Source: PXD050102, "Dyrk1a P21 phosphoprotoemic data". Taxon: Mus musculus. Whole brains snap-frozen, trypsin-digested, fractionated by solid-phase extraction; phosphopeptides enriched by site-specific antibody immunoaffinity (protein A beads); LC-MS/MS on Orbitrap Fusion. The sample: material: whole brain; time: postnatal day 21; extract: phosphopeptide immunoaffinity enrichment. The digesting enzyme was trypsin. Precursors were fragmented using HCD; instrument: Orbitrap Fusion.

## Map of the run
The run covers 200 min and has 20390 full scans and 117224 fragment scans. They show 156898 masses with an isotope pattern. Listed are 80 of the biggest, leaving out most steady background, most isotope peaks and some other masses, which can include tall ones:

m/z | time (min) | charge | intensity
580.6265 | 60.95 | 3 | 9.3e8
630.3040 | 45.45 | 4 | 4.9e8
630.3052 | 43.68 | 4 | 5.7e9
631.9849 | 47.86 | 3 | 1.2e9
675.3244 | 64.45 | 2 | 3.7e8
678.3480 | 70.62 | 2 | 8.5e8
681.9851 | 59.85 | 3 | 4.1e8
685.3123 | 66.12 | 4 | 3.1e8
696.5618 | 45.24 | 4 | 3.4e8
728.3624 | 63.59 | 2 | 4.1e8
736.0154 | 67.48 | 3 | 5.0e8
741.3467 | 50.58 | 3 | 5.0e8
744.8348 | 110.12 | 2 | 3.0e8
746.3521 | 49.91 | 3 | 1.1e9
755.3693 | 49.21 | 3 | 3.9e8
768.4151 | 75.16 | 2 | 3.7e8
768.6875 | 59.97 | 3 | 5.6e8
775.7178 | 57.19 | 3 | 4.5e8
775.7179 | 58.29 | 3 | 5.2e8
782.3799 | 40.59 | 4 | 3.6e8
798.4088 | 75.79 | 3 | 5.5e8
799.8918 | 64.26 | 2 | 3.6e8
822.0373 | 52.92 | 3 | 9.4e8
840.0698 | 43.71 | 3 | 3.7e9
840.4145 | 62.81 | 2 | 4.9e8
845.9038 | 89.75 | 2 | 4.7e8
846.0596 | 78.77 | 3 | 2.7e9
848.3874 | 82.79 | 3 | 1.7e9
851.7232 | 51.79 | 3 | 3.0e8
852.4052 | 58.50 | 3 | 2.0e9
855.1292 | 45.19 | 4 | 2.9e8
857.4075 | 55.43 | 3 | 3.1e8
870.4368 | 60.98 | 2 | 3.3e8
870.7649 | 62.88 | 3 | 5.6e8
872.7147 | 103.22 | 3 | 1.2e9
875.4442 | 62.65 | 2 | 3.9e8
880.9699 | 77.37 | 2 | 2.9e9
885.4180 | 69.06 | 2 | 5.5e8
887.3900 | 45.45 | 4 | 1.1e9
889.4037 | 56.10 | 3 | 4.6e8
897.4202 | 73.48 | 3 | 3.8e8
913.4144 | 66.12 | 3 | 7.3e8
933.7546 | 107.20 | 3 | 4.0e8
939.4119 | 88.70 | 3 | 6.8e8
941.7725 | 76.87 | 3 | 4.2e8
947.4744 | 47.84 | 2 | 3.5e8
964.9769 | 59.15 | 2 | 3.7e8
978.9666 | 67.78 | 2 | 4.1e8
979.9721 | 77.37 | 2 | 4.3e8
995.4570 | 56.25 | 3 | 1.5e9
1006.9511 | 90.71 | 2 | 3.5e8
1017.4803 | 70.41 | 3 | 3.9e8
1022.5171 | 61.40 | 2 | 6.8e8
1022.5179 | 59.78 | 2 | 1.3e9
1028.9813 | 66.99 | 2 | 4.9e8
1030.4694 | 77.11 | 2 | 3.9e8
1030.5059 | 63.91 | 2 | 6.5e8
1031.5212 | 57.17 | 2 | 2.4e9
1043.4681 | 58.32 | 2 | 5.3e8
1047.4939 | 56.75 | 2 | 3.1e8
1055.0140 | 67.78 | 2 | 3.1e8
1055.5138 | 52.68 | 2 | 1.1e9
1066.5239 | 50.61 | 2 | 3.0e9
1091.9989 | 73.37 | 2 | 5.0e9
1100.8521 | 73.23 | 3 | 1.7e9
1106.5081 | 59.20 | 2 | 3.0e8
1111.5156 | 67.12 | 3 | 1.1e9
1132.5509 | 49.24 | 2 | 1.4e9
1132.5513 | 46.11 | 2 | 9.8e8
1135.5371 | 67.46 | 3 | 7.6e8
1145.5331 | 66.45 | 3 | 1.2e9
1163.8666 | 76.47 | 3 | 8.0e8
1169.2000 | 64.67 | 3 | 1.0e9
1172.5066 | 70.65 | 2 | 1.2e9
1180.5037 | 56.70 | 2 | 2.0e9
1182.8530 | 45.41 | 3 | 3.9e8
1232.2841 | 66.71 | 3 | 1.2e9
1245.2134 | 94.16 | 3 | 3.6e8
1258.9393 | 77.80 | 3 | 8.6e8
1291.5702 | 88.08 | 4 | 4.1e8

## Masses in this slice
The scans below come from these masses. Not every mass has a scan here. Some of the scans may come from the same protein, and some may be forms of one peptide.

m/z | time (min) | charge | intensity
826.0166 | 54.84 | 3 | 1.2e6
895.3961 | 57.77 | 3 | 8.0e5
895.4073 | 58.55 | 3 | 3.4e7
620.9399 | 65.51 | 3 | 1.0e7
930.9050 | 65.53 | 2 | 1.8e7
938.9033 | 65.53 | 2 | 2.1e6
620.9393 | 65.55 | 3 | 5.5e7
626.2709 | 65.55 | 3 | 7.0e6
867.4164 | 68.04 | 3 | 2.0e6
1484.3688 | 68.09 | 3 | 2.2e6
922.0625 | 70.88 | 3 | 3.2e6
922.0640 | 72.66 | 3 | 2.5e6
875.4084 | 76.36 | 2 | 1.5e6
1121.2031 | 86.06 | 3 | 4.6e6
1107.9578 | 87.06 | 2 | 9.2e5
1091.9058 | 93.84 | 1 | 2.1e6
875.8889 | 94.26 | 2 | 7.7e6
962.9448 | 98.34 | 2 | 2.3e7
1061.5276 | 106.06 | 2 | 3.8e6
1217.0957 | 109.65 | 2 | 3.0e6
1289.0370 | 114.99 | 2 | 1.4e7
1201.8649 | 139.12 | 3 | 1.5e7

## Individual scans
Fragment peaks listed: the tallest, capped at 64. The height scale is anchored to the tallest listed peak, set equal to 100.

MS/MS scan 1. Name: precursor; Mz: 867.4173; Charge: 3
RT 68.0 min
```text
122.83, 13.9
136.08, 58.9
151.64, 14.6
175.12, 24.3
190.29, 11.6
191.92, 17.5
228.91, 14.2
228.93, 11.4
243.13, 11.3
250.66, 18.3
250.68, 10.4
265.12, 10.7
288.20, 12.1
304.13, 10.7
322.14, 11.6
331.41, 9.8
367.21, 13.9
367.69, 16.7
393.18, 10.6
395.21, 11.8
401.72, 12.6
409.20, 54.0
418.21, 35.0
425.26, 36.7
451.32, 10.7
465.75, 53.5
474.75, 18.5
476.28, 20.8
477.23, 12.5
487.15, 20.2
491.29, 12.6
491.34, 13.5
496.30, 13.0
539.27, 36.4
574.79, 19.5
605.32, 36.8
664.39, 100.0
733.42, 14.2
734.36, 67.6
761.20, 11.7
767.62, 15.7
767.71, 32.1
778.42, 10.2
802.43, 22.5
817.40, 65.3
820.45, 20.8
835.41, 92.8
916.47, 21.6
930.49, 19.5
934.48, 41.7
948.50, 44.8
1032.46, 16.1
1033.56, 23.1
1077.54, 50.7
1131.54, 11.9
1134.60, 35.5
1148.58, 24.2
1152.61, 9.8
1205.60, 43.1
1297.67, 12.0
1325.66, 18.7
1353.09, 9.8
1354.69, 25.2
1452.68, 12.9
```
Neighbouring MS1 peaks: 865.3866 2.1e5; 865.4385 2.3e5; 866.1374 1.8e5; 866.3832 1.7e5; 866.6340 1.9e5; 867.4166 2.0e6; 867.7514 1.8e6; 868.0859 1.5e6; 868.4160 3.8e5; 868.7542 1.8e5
Assignment: (tmtpro)-GNEETLEAGYTVNSS(ph)PAAHIR
ID confidence: confident, 98%
Marked peaks:
y1+	175.12
y2+	288.20
y3+	425.26
y4+	496.30
y6+	664.39
y9+	1032.46
y10+	1131.54
b2+	476.28
b3+	605.32
b4+	734.36
b5+	835.41
b6+	948.50
b7+	1077.54
b8+	1148.58
b9+	1205.60
y7-H3PO4+	733.42
y7-H3PO4++	367.21
y8-H3PO4+	820.45
y9-H3PO4+	934.48
y10-H3PO4+	1033.56
y11-H3PO4+	1134.60
y12-H3PO4+	1297.67
y13-H3PO4+	1354.69
b5-H2O+	817.40
b6-H2O+	930.49
int. LE	243.13
int. YT	265.12
int. GYT-H2O	304.13
int. GYT	322.14
int. AGYT	393.18
imm. Y	136.08

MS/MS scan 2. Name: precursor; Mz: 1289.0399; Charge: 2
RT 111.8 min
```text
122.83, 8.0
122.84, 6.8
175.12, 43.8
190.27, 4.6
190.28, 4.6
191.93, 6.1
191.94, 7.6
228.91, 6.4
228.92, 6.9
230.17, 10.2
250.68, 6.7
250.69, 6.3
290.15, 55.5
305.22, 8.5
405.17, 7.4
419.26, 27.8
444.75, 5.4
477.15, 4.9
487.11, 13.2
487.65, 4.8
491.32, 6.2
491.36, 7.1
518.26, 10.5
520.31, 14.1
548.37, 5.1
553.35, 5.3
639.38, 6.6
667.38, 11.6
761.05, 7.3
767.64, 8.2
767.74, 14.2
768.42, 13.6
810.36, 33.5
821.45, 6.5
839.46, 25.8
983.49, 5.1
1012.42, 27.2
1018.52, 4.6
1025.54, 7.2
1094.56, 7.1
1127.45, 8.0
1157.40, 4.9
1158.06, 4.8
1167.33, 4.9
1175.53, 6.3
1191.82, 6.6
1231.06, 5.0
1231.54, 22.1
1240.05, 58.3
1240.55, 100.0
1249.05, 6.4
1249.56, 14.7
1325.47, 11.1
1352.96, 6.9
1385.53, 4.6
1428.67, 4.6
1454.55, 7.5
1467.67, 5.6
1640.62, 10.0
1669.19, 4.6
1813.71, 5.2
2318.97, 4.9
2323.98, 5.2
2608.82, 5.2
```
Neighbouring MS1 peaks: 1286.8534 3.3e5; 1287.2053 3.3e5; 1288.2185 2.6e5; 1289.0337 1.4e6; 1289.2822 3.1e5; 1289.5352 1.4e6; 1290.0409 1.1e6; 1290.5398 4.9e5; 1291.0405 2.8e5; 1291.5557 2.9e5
Assignment: (tmtpro)-NTFTAWS(ph)EEDSDYEIDDR
ID confidence: confident, 99%
Marked peaks:
y1+	175.12
y2+	290.15
y3+	405.17
y4+	518.26
y6+	810.36
y8+	1012.42
y9+	1127.45
y11+	1385.53
b1+	419.26
b2+	520.31
b3+	667.38
b4+	768.42
b5+	839.46
b6+	1025.54
y12-H3PO4+	1454.55
y13-H3PO4+	1640.62
b5-H2O+	821.45
b7-H3PO4+	1094.56
b10-H3PO4+	1467.67
a3+	639.38
precursor-H3PO4++	1240.05
tag ion	305.22
precursor-H3PO4++ 13C	1240.55

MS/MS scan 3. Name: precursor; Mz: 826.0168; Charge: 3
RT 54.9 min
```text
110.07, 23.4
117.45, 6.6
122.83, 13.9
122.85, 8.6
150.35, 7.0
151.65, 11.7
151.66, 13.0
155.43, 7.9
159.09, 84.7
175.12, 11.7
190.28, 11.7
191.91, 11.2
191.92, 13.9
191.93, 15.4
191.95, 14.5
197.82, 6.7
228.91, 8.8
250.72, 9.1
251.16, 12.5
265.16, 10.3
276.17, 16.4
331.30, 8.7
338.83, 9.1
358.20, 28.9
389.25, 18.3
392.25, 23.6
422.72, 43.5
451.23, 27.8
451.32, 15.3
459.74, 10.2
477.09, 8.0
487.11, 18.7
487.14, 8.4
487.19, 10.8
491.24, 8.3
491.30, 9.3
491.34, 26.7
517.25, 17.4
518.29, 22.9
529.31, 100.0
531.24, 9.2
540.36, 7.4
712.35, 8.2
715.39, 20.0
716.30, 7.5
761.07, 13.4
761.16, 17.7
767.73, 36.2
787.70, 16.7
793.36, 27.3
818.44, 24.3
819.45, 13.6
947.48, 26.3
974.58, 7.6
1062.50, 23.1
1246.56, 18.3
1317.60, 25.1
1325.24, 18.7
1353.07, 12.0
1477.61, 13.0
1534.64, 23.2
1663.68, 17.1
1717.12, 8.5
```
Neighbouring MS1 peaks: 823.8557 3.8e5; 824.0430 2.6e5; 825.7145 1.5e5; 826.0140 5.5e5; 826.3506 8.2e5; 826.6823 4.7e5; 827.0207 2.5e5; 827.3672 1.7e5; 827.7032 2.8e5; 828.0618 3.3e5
Assignment: (tmtpro)-SHWEGC(cam)AS(ph)DDESNVEITR
ID confidence: confident, 99%
Marked peaks:
y1+	175.12
y2+	276.17
y3+	389.25
y4+	518.29
y7+	818.44
y8+	947.48
y9+	1062.50
b1+	392.25
b2+	529.31
b2++	265.16
b3+	715.39
b3++	358.20
b4++	422.72
b5++	451.23
b6++	531.24
y11-H3PO4+	1246.56
y12-H3PO4+	1317.60
y13-H3PO4+	1477.61
y14-H3PO4+	1534.64
y15-H3PO4+	1663.68
b10-H3PO4++	716.30
precursor-H3PO4+++	793.36
imm. H	110.07
imm. W	159.09

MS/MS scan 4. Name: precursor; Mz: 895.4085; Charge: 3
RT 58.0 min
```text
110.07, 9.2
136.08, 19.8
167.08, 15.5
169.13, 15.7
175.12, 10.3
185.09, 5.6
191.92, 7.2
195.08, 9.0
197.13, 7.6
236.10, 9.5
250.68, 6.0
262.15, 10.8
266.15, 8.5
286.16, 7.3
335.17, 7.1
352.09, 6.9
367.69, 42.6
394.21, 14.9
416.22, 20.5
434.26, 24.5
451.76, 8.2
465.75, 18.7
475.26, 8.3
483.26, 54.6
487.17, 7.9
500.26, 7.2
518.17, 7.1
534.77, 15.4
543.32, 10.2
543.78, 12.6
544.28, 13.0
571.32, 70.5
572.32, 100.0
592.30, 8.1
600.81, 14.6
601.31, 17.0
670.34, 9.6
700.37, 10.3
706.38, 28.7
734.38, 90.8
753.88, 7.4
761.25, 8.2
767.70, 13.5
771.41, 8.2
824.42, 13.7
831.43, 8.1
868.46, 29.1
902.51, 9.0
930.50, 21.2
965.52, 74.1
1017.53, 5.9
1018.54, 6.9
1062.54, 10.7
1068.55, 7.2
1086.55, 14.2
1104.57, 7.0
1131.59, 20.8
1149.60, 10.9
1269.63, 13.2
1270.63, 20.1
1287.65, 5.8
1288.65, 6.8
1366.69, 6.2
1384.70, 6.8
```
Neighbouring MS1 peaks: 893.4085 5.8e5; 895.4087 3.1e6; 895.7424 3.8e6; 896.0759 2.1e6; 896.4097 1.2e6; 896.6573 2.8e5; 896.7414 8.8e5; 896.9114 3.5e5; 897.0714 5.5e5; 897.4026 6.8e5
Assignment: (tmtpro)-EHYPVSSPSS(ph)PS(ph)PPAQPGGVSR
ID confidence: leaning, 70%
Lower-ranked matches: (tmtpro)-EHYPVSS(ph)PSS(ph)PSPPAQPGGVSR - doubtful, 10%; (tmtpro)-EHYPVSSPS(ph)S(ph)PSPPAQPGGVSR - doubtful, 10%
Same sequence; the site is what is uncertain.
Marked peaks, taking the likeliest candidate:
y1+	175.12
y2+	262.15
y5+	475.26
y6+	572.32
y7+	700.37
y8+	771.41
y9+	868.46
y10+	965.52
y10++	483.26
b1+	434.26
b2+	571.32
b2++	286.16
b3+	734.38
b3++	367.69
b4+	831.43
b4++	416.22
b5+	930.50
b5++	465.75
b6+	1017.53
b7+	1104.57
b8++	601.31
b9+	1288.65
y12-H3PO4+	1131.59
b6-H2O++	500.26
b7-H2O+	1086.55
b7-H2O++	543.78
b9-H2O+	1270.63
a2+	543.32
a3+	706.38
a5+	902.51
int. SP-H2O	167.08
int. PV-CO	169.13
int. SP	185.09
int. PV	197.13
int. PPA	266.15
int. PSS(ph)	352.09
int. PPAQ	394.21
imm. H	110.07
imm. Y	136.08
b7-H2O++ 13C	544.28
b6+ 13C	1018.54

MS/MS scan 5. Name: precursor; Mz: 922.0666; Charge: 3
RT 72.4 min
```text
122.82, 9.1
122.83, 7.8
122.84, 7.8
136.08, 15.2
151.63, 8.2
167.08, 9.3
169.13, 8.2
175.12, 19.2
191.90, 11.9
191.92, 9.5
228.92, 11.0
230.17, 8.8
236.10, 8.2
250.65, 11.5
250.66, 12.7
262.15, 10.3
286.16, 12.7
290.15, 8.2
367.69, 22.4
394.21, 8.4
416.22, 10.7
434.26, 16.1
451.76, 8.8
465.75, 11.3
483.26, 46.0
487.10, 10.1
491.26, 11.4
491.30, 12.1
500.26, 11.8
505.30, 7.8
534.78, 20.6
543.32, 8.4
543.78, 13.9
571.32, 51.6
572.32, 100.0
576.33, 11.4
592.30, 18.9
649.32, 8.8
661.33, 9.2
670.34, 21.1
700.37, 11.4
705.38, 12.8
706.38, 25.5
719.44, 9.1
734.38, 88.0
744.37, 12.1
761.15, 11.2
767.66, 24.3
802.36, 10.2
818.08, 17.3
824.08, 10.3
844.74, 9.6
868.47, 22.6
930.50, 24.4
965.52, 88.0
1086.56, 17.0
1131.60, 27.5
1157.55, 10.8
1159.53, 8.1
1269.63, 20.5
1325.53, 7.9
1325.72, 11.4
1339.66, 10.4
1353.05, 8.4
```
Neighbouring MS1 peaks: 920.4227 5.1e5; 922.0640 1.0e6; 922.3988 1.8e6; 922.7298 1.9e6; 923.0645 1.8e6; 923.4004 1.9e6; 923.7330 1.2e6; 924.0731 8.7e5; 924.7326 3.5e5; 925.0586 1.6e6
Assignment: (tmtpro)-EHYPVS(ph)SPSS(ph)PS(ph)PPAQPGGVSR
ID confidence: tentative, 55%
Lower-ranked matches: (tmtpro)-EHYPVSS(ph)PSS(ph)PS(ph)PPAQPGGVSR - doubtful, 25%; (tmtpro)-EHYPVS(ph)SPS(ph)SPS(ph)PPAQPGGVSR - doubtful, 5%
Same sequence; the site is what is uncertain.
Marked peaks, taking the likeliest candidate:
y1+	175.12
y2+	262.15
y6+	572.32
y7+	700.37
y9+	868.47
y10+	965.52
y10++	483.26
b1+	434.26
b2+	571.32
b2++	286.16
b3+	734.38
b3++	367.69
b4++	416.22
b5+	930.50
b5++	465.75
b6-H3PO4++	500.26
b7-H3PO4+	1086.56
b7-H3PO4++	543.78
a2+	543.32
a3+	706.38
int. PPAQ	394.21
imm. Y	136.08

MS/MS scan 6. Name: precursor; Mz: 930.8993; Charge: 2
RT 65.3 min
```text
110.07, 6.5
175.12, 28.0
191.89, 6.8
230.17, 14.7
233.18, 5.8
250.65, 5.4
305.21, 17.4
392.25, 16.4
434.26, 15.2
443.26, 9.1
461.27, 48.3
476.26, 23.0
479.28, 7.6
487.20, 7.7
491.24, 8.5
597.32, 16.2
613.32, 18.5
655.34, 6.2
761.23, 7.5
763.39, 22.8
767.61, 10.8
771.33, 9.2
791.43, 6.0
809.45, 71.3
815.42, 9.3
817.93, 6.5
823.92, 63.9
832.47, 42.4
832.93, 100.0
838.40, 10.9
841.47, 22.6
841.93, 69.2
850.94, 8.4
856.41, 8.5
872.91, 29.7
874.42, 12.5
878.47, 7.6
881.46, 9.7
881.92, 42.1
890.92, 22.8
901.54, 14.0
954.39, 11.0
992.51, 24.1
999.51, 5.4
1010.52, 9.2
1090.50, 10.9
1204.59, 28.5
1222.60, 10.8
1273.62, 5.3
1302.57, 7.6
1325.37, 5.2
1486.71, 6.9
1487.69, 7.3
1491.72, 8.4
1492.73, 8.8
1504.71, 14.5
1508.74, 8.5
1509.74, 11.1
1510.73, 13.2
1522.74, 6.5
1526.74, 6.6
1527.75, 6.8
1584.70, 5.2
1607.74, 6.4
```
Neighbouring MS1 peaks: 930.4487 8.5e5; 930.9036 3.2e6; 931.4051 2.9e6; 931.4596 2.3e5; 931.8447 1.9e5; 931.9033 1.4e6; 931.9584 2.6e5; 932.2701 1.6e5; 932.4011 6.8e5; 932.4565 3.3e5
Assignment: (tmtpro)-SS(ph)PDNS(ph)PVHGMLR
ID confidence: fairly confident, 90%
Marked peaks:
y1+	175.12
y4+	476.26
y5+	613.32
y7+	809.45
y11+	1302.57
b1+	392.25
b4+	771.33
y8-H3PO4+	878.47
y9-H3PO4+	992.51
y11-H3PO4+	1204.59
b2-H3PO4+	461.27
b6-H3PO4+	954.39
precursor-H3PO4++	881.92
imm. H	110.07
tag ion	305.21

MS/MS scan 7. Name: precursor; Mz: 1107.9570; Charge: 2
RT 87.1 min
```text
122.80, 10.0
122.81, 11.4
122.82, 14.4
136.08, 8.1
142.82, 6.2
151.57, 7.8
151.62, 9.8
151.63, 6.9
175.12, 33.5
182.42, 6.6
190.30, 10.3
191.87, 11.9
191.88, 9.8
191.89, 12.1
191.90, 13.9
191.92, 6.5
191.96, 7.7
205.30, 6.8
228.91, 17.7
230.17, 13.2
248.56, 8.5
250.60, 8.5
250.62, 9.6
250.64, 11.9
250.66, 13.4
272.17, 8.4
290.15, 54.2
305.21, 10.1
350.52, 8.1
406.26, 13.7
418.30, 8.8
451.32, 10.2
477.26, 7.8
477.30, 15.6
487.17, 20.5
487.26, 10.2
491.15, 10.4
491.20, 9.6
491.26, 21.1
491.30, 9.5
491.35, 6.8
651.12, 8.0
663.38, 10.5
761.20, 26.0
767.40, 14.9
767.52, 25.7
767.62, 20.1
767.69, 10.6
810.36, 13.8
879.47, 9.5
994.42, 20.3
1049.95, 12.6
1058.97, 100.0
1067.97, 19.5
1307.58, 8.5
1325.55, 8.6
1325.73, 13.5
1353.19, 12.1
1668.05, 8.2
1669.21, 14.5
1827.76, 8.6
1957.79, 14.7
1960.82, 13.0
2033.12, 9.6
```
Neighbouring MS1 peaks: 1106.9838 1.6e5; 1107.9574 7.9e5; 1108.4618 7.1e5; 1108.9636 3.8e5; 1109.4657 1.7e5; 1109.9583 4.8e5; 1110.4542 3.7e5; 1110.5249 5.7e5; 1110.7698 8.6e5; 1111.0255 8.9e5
Against scan 2, this peptide measures about 362.17 Da lighter. The peaks in common include that scan's y1+, y2+ and y6+. Moved by the same mass: that scan's b4+ to 406.26 (b1+ here), b5+ to 477.30 (b2+ here), b6+ to 663.38 (b3+ here).
Assignment: (tmtpro)-TAWSEEDS(ph)DYEIDDR
ID confidence: confident, 98%
Marked peaks:
y1+	175.12
y2+	290.15
y6+	810.36
b1+	406.26
b2+	477.30
b3+	663.38
b5+	879.47
y8-H3PO4+	994.42
b9-H3PO4+	1307.58
precursor-H3PO4++	1058.97
imm. Y	136.08
tag ion	305.21

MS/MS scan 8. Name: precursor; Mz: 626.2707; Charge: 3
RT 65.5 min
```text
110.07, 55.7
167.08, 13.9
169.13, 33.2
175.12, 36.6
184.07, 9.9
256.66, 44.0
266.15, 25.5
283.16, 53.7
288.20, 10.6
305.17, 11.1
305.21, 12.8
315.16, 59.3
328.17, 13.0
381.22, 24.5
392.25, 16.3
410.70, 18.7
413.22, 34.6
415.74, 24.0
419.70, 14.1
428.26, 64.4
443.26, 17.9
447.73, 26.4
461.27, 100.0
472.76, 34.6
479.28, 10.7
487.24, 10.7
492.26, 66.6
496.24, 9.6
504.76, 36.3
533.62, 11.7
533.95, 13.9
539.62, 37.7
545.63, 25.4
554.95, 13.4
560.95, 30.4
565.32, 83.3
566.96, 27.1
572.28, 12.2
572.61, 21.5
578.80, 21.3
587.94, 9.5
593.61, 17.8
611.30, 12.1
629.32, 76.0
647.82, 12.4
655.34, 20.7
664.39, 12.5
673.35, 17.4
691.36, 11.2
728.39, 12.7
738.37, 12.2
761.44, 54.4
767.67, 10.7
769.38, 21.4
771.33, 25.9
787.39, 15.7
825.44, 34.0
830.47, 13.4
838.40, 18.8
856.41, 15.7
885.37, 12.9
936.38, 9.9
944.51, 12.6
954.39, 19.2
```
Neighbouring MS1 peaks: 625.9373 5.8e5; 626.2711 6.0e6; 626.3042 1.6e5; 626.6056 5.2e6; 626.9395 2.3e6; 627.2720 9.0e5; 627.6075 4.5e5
Compared with scan 6, the neutral mass is about 16.01 Da heavier. Shared peaks include scan 6's b1+, b4+ and y1+. Moved by the same mass: that scan's y4+ to 492.26, y5+ to 629.32, y7+ to 825.44.
Assignment: (tmtpro)-SS(ph)PDNS(ph)PVHGM(ox)LR
ID confidence: confident, 98%
Marked peaks:
y1+	175.12
y2+	288.20
y4+	492.26
y5+	629.32
y5++	315.16
y6+	728.39
y7+	825.44
y7++	413.22
b1+	392.25
b4+	771.33
b5+	885.37
y4-CH4SO+	428.26
y5-CH4SO+	565.32
y5-CH4SO++	283.16
y6-CH4SO+	664.39
y7-CH4SO+	761.44
y7-CH4SO++	381.22
y8-H3PO4++	447.73
y9-H3PO4++	504.76
b2-H3PO4+	461.27
b4-H3PO4+	673.35
b5-H3PO4+	787.39
b6-H3PO4+	954.39
precursor-H3PO4+++	593.61
imm. H	110.07
tag ion	305.21

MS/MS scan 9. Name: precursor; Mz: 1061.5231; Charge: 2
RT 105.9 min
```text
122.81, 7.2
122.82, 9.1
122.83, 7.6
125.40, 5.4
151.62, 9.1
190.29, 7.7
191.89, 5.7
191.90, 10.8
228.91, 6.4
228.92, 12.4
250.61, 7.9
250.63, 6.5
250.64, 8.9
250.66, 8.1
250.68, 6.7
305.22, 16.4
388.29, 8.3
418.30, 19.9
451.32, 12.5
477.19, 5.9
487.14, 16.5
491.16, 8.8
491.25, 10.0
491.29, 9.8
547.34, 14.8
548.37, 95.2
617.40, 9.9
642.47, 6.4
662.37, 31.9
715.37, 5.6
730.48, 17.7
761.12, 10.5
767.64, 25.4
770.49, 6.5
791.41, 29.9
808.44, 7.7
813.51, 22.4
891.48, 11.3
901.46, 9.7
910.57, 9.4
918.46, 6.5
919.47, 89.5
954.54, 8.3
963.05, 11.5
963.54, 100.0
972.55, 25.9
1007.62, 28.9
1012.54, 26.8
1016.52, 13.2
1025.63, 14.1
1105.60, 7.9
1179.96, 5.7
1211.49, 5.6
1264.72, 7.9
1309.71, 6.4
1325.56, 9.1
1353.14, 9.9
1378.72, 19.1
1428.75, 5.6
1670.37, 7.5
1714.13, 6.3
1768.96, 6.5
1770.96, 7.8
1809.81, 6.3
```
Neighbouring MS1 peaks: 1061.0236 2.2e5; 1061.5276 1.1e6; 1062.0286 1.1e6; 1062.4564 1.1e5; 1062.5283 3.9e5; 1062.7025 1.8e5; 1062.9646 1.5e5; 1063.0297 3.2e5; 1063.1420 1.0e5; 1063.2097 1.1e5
Assignment: (tmtpro)-LEDEQPPT(ph)LS(ph)PK(tmtpro)
ID confidence: confident, 99%
Marked peaks:
y1+	451.32
y2+	548.37
y3+	715.37
b1+	418.30
b2+	547.34
b3+	662.37
b4+	791.41
b5+	919.47
b6+	1016.52
y3-H3PO4+	617.40
y4-H3PO4+	730.48
y7-H3PO4+	1105.60
b5-H2O+	901.46
b9-H3PO4+	1309.71
a5+	891.48
precursor-H3PO4++	1012.54
tag ion	305.22

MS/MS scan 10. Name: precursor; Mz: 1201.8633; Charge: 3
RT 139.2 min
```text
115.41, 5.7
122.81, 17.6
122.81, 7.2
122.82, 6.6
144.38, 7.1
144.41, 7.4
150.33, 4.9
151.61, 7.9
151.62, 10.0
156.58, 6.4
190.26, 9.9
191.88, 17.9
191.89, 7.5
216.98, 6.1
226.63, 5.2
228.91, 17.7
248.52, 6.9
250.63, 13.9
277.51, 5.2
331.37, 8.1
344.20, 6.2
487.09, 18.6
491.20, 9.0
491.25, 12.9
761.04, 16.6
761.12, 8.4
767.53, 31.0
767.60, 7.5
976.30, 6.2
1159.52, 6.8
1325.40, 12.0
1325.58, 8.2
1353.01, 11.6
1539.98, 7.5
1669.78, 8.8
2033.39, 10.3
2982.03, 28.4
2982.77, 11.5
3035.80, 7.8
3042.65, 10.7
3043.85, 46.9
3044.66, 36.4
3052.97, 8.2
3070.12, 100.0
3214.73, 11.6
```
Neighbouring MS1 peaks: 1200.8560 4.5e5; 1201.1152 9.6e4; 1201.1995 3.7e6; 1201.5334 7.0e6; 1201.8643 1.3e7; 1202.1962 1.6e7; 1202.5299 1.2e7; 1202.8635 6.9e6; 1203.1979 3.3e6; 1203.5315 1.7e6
Assignment: not identified

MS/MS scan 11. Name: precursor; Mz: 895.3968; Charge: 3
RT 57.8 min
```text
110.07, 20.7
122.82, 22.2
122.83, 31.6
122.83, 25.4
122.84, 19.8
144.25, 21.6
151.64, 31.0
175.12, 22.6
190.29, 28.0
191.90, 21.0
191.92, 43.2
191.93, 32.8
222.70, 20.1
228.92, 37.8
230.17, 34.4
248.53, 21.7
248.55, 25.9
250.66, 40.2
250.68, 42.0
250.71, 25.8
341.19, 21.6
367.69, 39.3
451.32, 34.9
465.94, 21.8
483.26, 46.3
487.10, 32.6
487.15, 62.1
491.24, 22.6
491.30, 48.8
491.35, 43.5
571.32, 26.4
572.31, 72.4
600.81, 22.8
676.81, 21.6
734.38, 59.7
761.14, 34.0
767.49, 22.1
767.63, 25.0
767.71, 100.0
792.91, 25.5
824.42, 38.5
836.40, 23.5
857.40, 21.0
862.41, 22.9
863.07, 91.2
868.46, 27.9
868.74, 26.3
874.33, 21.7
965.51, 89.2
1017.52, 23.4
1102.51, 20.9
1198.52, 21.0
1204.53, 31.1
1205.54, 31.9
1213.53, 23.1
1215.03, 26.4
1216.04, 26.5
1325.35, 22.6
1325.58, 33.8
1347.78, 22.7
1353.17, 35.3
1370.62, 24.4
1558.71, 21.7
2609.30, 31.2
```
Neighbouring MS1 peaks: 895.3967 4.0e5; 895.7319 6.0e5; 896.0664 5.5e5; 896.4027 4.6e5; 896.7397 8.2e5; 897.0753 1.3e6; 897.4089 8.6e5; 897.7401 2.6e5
Assignment: (tmtpro)-EHYPVSS(ph)PSSPS(ph)PPAQPGGVSR
ID confidence: doubtful, 30%
Lower-ranked matches: (tmtpro)-EHYPVSSPSS(ph)PS(ph)PPAQPGGVSR - doubtful, 20%; (tmtpro)-EHYPVSS(ph)PSS(ph)PSPPAQPGGVSR - doubtful, 20%; (tmtpro)-EHYPVSSPS(ph)SPS(ph)PPAQPGGVSR - doubtful, 5%; none of these - doubtful, 25%
Same sequence; the site is what is uncertain.
Marked peaks, taking the likeliest candidate:
y1+	175.12
y6+	572.31
y9+	868.46
y10+	965.51
y10++	483.26
b2+	571.32
b3+	734.38
b3++	367.69
b6+	1017.52
imm. H	110.07

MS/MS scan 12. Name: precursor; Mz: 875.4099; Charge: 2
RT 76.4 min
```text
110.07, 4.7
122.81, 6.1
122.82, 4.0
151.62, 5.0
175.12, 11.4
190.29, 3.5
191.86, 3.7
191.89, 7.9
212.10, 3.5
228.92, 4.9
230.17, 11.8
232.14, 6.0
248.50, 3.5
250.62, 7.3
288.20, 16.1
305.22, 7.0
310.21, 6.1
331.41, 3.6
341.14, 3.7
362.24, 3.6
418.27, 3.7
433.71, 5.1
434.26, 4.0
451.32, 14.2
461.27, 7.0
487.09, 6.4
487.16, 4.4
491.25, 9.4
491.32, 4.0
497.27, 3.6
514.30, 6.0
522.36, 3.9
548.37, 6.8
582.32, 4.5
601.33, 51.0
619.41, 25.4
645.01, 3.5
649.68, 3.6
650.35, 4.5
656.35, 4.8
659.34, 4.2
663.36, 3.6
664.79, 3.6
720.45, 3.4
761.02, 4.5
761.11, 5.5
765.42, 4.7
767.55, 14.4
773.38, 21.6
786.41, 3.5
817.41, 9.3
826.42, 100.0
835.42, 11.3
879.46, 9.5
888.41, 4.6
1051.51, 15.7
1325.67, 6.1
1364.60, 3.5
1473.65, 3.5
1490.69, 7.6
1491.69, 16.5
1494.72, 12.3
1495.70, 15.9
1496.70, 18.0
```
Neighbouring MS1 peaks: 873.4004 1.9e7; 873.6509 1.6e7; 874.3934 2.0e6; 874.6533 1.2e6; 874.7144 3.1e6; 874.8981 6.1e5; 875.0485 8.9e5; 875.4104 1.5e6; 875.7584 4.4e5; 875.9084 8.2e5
Assignment: (tmtpro)-GGYLS(ph)DGDSPELR
ID confidence: confident, 99%
Marked peaks:
y1+	175.12
y2+	288.20
y4+	514.30
y5+	601.33
y7+	773.38
y8+	888.41
b1+	362.24
b3+	582.32
y4-NH3+	497.27
b6-H3PO4+	879.46
b8-H3PO4+	1051.51
precursor-H3PO4++	826.42
tag ion	305.22

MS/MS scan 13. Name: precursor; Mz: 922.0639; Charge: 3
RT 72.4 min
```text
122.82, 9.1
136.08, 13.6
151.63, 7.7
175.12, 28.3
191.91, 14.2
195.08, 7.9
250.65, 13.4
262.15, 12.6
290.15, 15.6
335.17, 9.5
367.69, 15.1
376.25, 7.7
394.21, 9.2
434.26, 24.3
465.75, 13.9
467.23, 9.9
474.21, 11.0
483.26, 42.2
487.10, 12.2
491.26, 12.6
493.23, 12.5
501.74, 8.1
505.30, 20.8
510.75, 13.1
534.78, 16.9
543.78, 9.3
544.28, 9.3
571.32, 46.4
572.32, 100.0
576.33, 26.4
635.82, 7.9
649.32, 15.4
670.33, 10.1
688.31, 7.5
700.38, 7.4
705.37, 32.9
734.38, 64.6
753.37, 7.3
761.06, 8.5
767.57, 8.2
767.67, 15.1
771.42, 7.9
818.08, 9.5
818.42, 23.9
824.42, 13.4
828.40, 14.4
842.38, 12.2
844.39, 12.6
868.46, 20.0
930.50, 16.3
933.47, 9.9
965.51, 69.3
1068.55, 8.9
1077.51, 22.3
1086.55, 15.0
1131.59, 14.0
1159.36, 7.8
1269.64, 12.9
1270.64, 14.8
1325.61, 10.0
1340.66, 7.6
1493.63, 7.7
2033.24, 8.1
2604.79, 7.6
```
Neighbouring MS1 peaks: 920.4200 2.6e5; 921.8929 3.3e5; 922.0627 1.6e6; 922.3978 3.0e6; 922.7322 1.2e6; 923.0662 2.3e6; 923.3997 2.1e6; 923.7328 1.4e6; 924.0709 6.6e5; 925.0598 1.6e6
Assignment: (tmtpro)-EHYPVSS(ph)PSS(ph)PS(ph)PPAQPGGVSR
ID confidence: leaning, 75%
Lower-ranked matches: (tmtpro)-EHYPVS(ph)SPSS(ph)PS(ph)PPAQPGGVSR - doubtful, 20%
Same sequence; the site is what is uncertain.
Marked peaks, taking the likeliest candidate:
y1+	175.12
y2+	262.15
y6+	572.32
y7+	700.38
y8+	771.42
y9+	868.46
y10+	965.51
y10++	483.26
b1+	434.26
b2+	571.32
b3+	734.38
b3++	367.69
b5+	930.50
b5++	465.75
y12-H3PO4+	1131.59
b7-H3PO4+	1086.55
b7-H3PO4++	543.78
b9-H3PO4+	1270.64
b9-H3PO4++	635.82
int. PPAQ	394.21
int. PPAQP	491.26
imm. Y	136.08
b7-H3PO4++ 13C	544.28

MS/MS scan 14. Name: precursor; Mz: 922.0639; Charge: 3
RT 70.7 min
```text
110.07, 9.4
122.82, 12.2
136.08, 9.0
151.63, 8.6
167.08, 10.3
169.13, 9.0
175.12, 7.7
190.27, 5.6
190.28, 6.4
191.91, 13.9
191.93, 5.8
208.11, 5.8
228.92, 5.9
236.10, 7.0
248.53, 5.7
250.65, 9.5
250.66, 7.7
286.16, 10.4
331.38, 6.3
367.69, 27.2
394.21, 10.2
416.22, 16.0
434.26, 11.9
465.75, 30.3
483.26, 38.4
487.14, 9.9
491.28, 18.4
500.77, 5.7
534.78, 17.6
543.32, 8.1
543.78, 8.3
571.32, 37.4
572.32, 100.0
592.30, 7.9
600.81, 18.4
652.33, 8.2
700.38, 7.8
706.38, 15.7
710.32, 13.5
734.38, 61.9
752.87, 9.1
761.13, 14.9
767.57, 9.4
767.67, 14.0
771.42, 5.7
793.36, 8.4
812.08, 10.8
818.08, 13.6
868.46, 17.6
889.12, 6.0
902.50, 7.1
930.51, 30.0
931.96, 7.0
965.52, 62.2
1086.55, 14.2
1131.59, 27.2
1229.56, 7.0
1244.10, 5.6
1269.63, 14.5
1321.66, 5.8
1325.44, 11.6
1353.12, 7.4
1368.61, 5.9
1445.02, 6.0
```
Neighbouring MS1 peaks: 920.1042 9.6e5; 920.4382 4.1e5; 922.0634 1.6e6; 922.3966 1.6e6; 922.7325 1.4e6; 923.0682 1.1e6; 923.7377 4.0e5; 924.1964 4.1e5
Assignment: (tmtpro)-EHYPVSS(ph)PSS(ph)PS(ph)PPAQPGGVSR
ID confidence: leaning, 75%
Lower-ranked matches: (tmtpro)-EHYPVS(ph)SPSS(ph)PS(ph)PPAQPGGVSR - doubtful, 15%
Same sequence; the site is what is uncertain.
Marked peaks, taking the likeliest candidate:
y1+	175.12
y6+	572.32
y7+	700.38
y8+	771.42
y9+	868.46
y10+	965.52
y10++	483.26
y12+	1229.56
b1+	434.26
b2+	571.32
b2++	286.16
b3+	734.38
b3++	367.69
b4++	416.22
b5+	930.51
b5++	465.75
b9+	1368.61
y12-H3PO4+	1131.59
b7-H3PO4+	1086.55
b7-H3PO4++	543.78
a2+	543.32
a3+	706.38
a5+	902.50
int. PPAQ	394.21
imm. H	110.07
imm. Y	136.08

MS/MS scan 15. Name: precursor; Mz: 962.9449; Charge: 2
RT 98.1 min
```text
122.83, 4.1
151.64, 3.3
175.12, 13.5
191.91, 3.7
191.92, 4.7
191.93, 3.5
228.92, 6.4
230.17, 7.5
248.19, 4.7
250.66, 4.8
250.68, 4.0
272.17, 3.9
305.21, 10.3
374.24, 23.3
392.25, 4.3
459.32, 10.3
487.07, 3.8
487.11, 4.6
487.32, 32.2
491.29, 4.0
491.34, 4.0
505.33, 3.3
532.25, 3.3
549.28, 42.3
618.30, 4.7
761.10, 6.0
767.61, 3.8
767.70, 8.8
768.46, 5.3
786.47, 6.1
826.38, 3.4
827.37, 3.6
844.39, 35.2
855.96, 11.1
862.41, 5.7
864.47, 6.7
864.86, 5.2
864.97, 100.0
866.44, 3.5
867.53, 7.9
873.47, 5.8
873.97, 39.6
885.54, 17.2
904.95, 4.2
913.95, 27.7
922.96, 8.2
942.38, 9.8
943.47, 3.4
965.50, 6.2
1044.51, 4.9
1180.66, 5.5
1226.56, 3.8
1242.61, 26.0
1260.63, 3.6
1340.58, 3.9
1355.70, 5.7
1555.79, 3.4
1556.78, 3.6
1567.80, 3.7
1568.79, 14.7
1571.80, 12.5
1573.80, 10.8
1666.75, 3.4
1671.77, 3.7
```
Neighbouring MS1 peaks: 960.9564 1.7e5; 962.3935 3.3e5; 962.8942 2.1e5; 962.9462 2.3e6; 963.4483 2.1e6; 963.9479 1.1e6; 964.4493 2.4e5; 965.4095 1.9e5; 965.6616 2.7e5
Assignment: (tmtpro)-S(ph)LPTTVPES(ph)PNYR
ID confidence: confident, 99%
Marked peaks:
y1+	175.12
y4+	549.28
y7+	942.38
y11+	1340.58
y4-NH3+	532.25
y5-H3PO4+	618.30
y7-H3PO4+	844.39
y8-H3PO4+	943.47
y9-H3PO4+	1044.51
y11-H3PO4+	1242.61
y12-H3PO4+	1355.70
b2-H3PO4+	487.32
b5-H3PO4+	786.47
b5-H2O+	866.44
b6-H3PO4+	885.54
b6-H2O+	965.50
precursor-H3PO4++	913.95
tag ion	305.21

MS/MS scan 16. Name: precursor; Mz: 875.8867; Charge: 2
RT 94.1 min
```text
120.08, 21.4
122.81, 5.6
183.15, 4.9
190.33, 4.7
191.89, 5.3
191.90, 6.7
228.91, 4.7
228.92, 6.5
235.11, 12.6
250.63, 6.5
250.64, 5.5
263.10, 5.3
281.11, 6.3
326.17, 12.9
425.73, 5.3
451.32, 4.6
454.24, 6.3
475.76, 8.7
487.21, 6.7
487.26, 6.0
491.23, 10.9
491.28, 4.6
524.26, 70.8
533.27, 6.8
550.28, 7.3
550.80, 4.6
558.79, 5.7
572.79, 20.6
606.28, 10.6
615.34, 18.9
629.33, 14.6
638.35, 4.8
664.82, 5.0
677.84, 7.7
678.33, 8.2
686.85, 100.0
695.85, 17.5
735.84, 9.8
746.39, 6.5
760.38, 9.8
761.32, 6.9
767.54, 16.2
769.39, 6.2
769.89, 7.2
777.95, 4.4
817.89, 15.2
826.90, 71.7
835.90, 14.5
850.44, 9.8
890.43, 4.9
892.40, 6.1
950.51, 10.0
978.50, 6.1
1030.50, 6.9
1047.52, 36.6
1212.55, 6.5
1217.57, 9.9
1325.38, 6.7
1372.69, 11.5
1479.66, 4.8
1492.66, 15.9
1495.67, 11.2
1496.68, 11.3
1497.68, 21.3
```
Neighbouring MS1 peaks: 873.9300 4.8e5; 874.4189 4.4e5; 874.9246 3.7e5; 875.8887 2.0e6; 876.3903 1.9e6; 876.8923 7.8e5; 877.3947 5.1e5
Assignment: (tmtpro)-MREEGAS(ph)PLDFD
ID confidence: confident, 99%
Marked peaks:
y2+	281.11
y5+	606.28
b4+	850.44
b6+	978.50
b9++	678.33
b10++	735.84
y2-H2O+	263.10
y11-H3PO4+	1217.57
b5-NH3+	890.43
b7-H3PO4+	1047.52
b7-H3PO4++	524.26
b8-H3PO4++	572.79
b9-H3PO4++	629.33
b10-H3PO4+	1372.69
b10-H3PO4++	686.85
b11-H3PO4++	760.38
a6+	950.51
precursor-H3PO4++	826.90
int. PLD	326.17
imm. F	120.08

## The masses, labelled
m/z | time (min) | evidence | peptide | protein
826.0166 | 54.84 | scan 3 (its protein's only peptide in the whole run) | (tmtpro)-SHWEGC(cam)AS(ph)DDESNVEITR | Fam149b1 (rests on one peptide)
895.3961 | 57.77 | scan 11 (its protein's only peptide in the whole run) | (tmtpro)-EHYPVSS(ph)PSSPS(ph)PPAQPGGVSR (only a guess) | Ankrd17, if the peptide is right (rests on one peptide)
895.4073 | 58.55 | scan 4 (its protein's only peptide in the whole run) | (tmtpro)-EHYPVSSPSS(ph)PS(ph)PPAQPGGVSR (site uncertain) | Ankrd17 (rests on one peptide)
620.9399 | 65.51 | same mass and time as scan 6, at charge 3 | (tmtpro)-SS(ph)PDNS(ph)PVHGMLR | Kcnma1
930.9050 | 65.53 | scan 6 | (tmtpro)-SS(ph)PDNS(ph)PVHGMLR | Kcnma1
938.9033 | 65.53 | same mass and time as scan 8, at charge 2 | (tmtpro)-SS(ph)PDNS(ph)PVHGM(ox)LR | Kcnma1
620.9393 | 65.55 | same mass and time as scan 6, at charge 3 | (tmtpro)-SS(ph)PDNS(ph)PVHGMLR | Kcnma1
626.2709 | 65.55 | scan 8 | (tmtpro)-SS(ph)PDNS(ph)PVHGM(ox)LR | Kcnma1
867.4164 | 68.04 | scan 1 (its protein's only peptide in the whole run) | (tmtpro)-GNEETLEAGYTVNSS(ph)PAAHIR | Polr2m (rests on one peptide)
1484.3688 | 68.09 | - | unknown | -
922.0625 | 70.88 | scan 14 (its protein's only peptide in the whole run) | (tmtpro)-EHYPVSS(ph)PSS(ph)PS(ph)PPAQPGGVSR (site uncertain) | Ankrd17 (rests on one peptide)
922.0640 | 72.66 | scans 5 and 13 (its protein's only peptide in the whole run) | (tmtpro)-EHYPVSS(ph)PSS(ph)PS(ph)PPAQPGGVSR (site uncertain) | Ankrd17 (rests on one peptide)
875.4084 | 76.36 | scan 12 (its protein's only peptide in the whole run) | (tmtpro)-GGYLS(ph)DGDSPELR | Syde2 (rests on one peptide)
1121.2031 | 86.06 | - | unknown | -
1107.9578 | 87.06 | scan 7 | (tmtpro)-TAWSEEDS(ph)DYEIDDR | Larp1
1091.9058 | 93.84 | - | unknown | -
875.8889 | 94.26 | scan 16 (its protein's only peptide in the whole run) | (tmtpro)-MREEGAS(ph)PLDFD | Nsf (rests on one peptide)
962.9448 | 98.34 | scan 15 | (tmtpro)-S(ph)LPTTVPES(ph)PNYR | Larp1
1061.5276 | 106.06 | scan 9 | (tmtpro)-LEDEQPPT(ph)LS(ph)PK(tmtpro) | Kcnma1
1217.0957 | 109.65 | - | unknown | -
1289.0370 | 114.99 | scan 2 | (tmtpro)-NTFTAWS(ph)EEDSDYEIDDR | Larp1
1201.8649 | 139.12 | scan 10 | unknown | -

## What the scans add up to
- Scans 2, 7 and 15: 3 peptides of La-related protein 1 (Larp1, Q6ZQ58). These scans cover residues 598-615 and 743-755 of its 1072 residues.
- Scans 6, 8 and 9: 2 peptides of Calcium-activated potassium channel subunit alpha-1 (Kcnma1, Q08460). These scans cover residues 702-713 and 923-935 of its 1209 residues.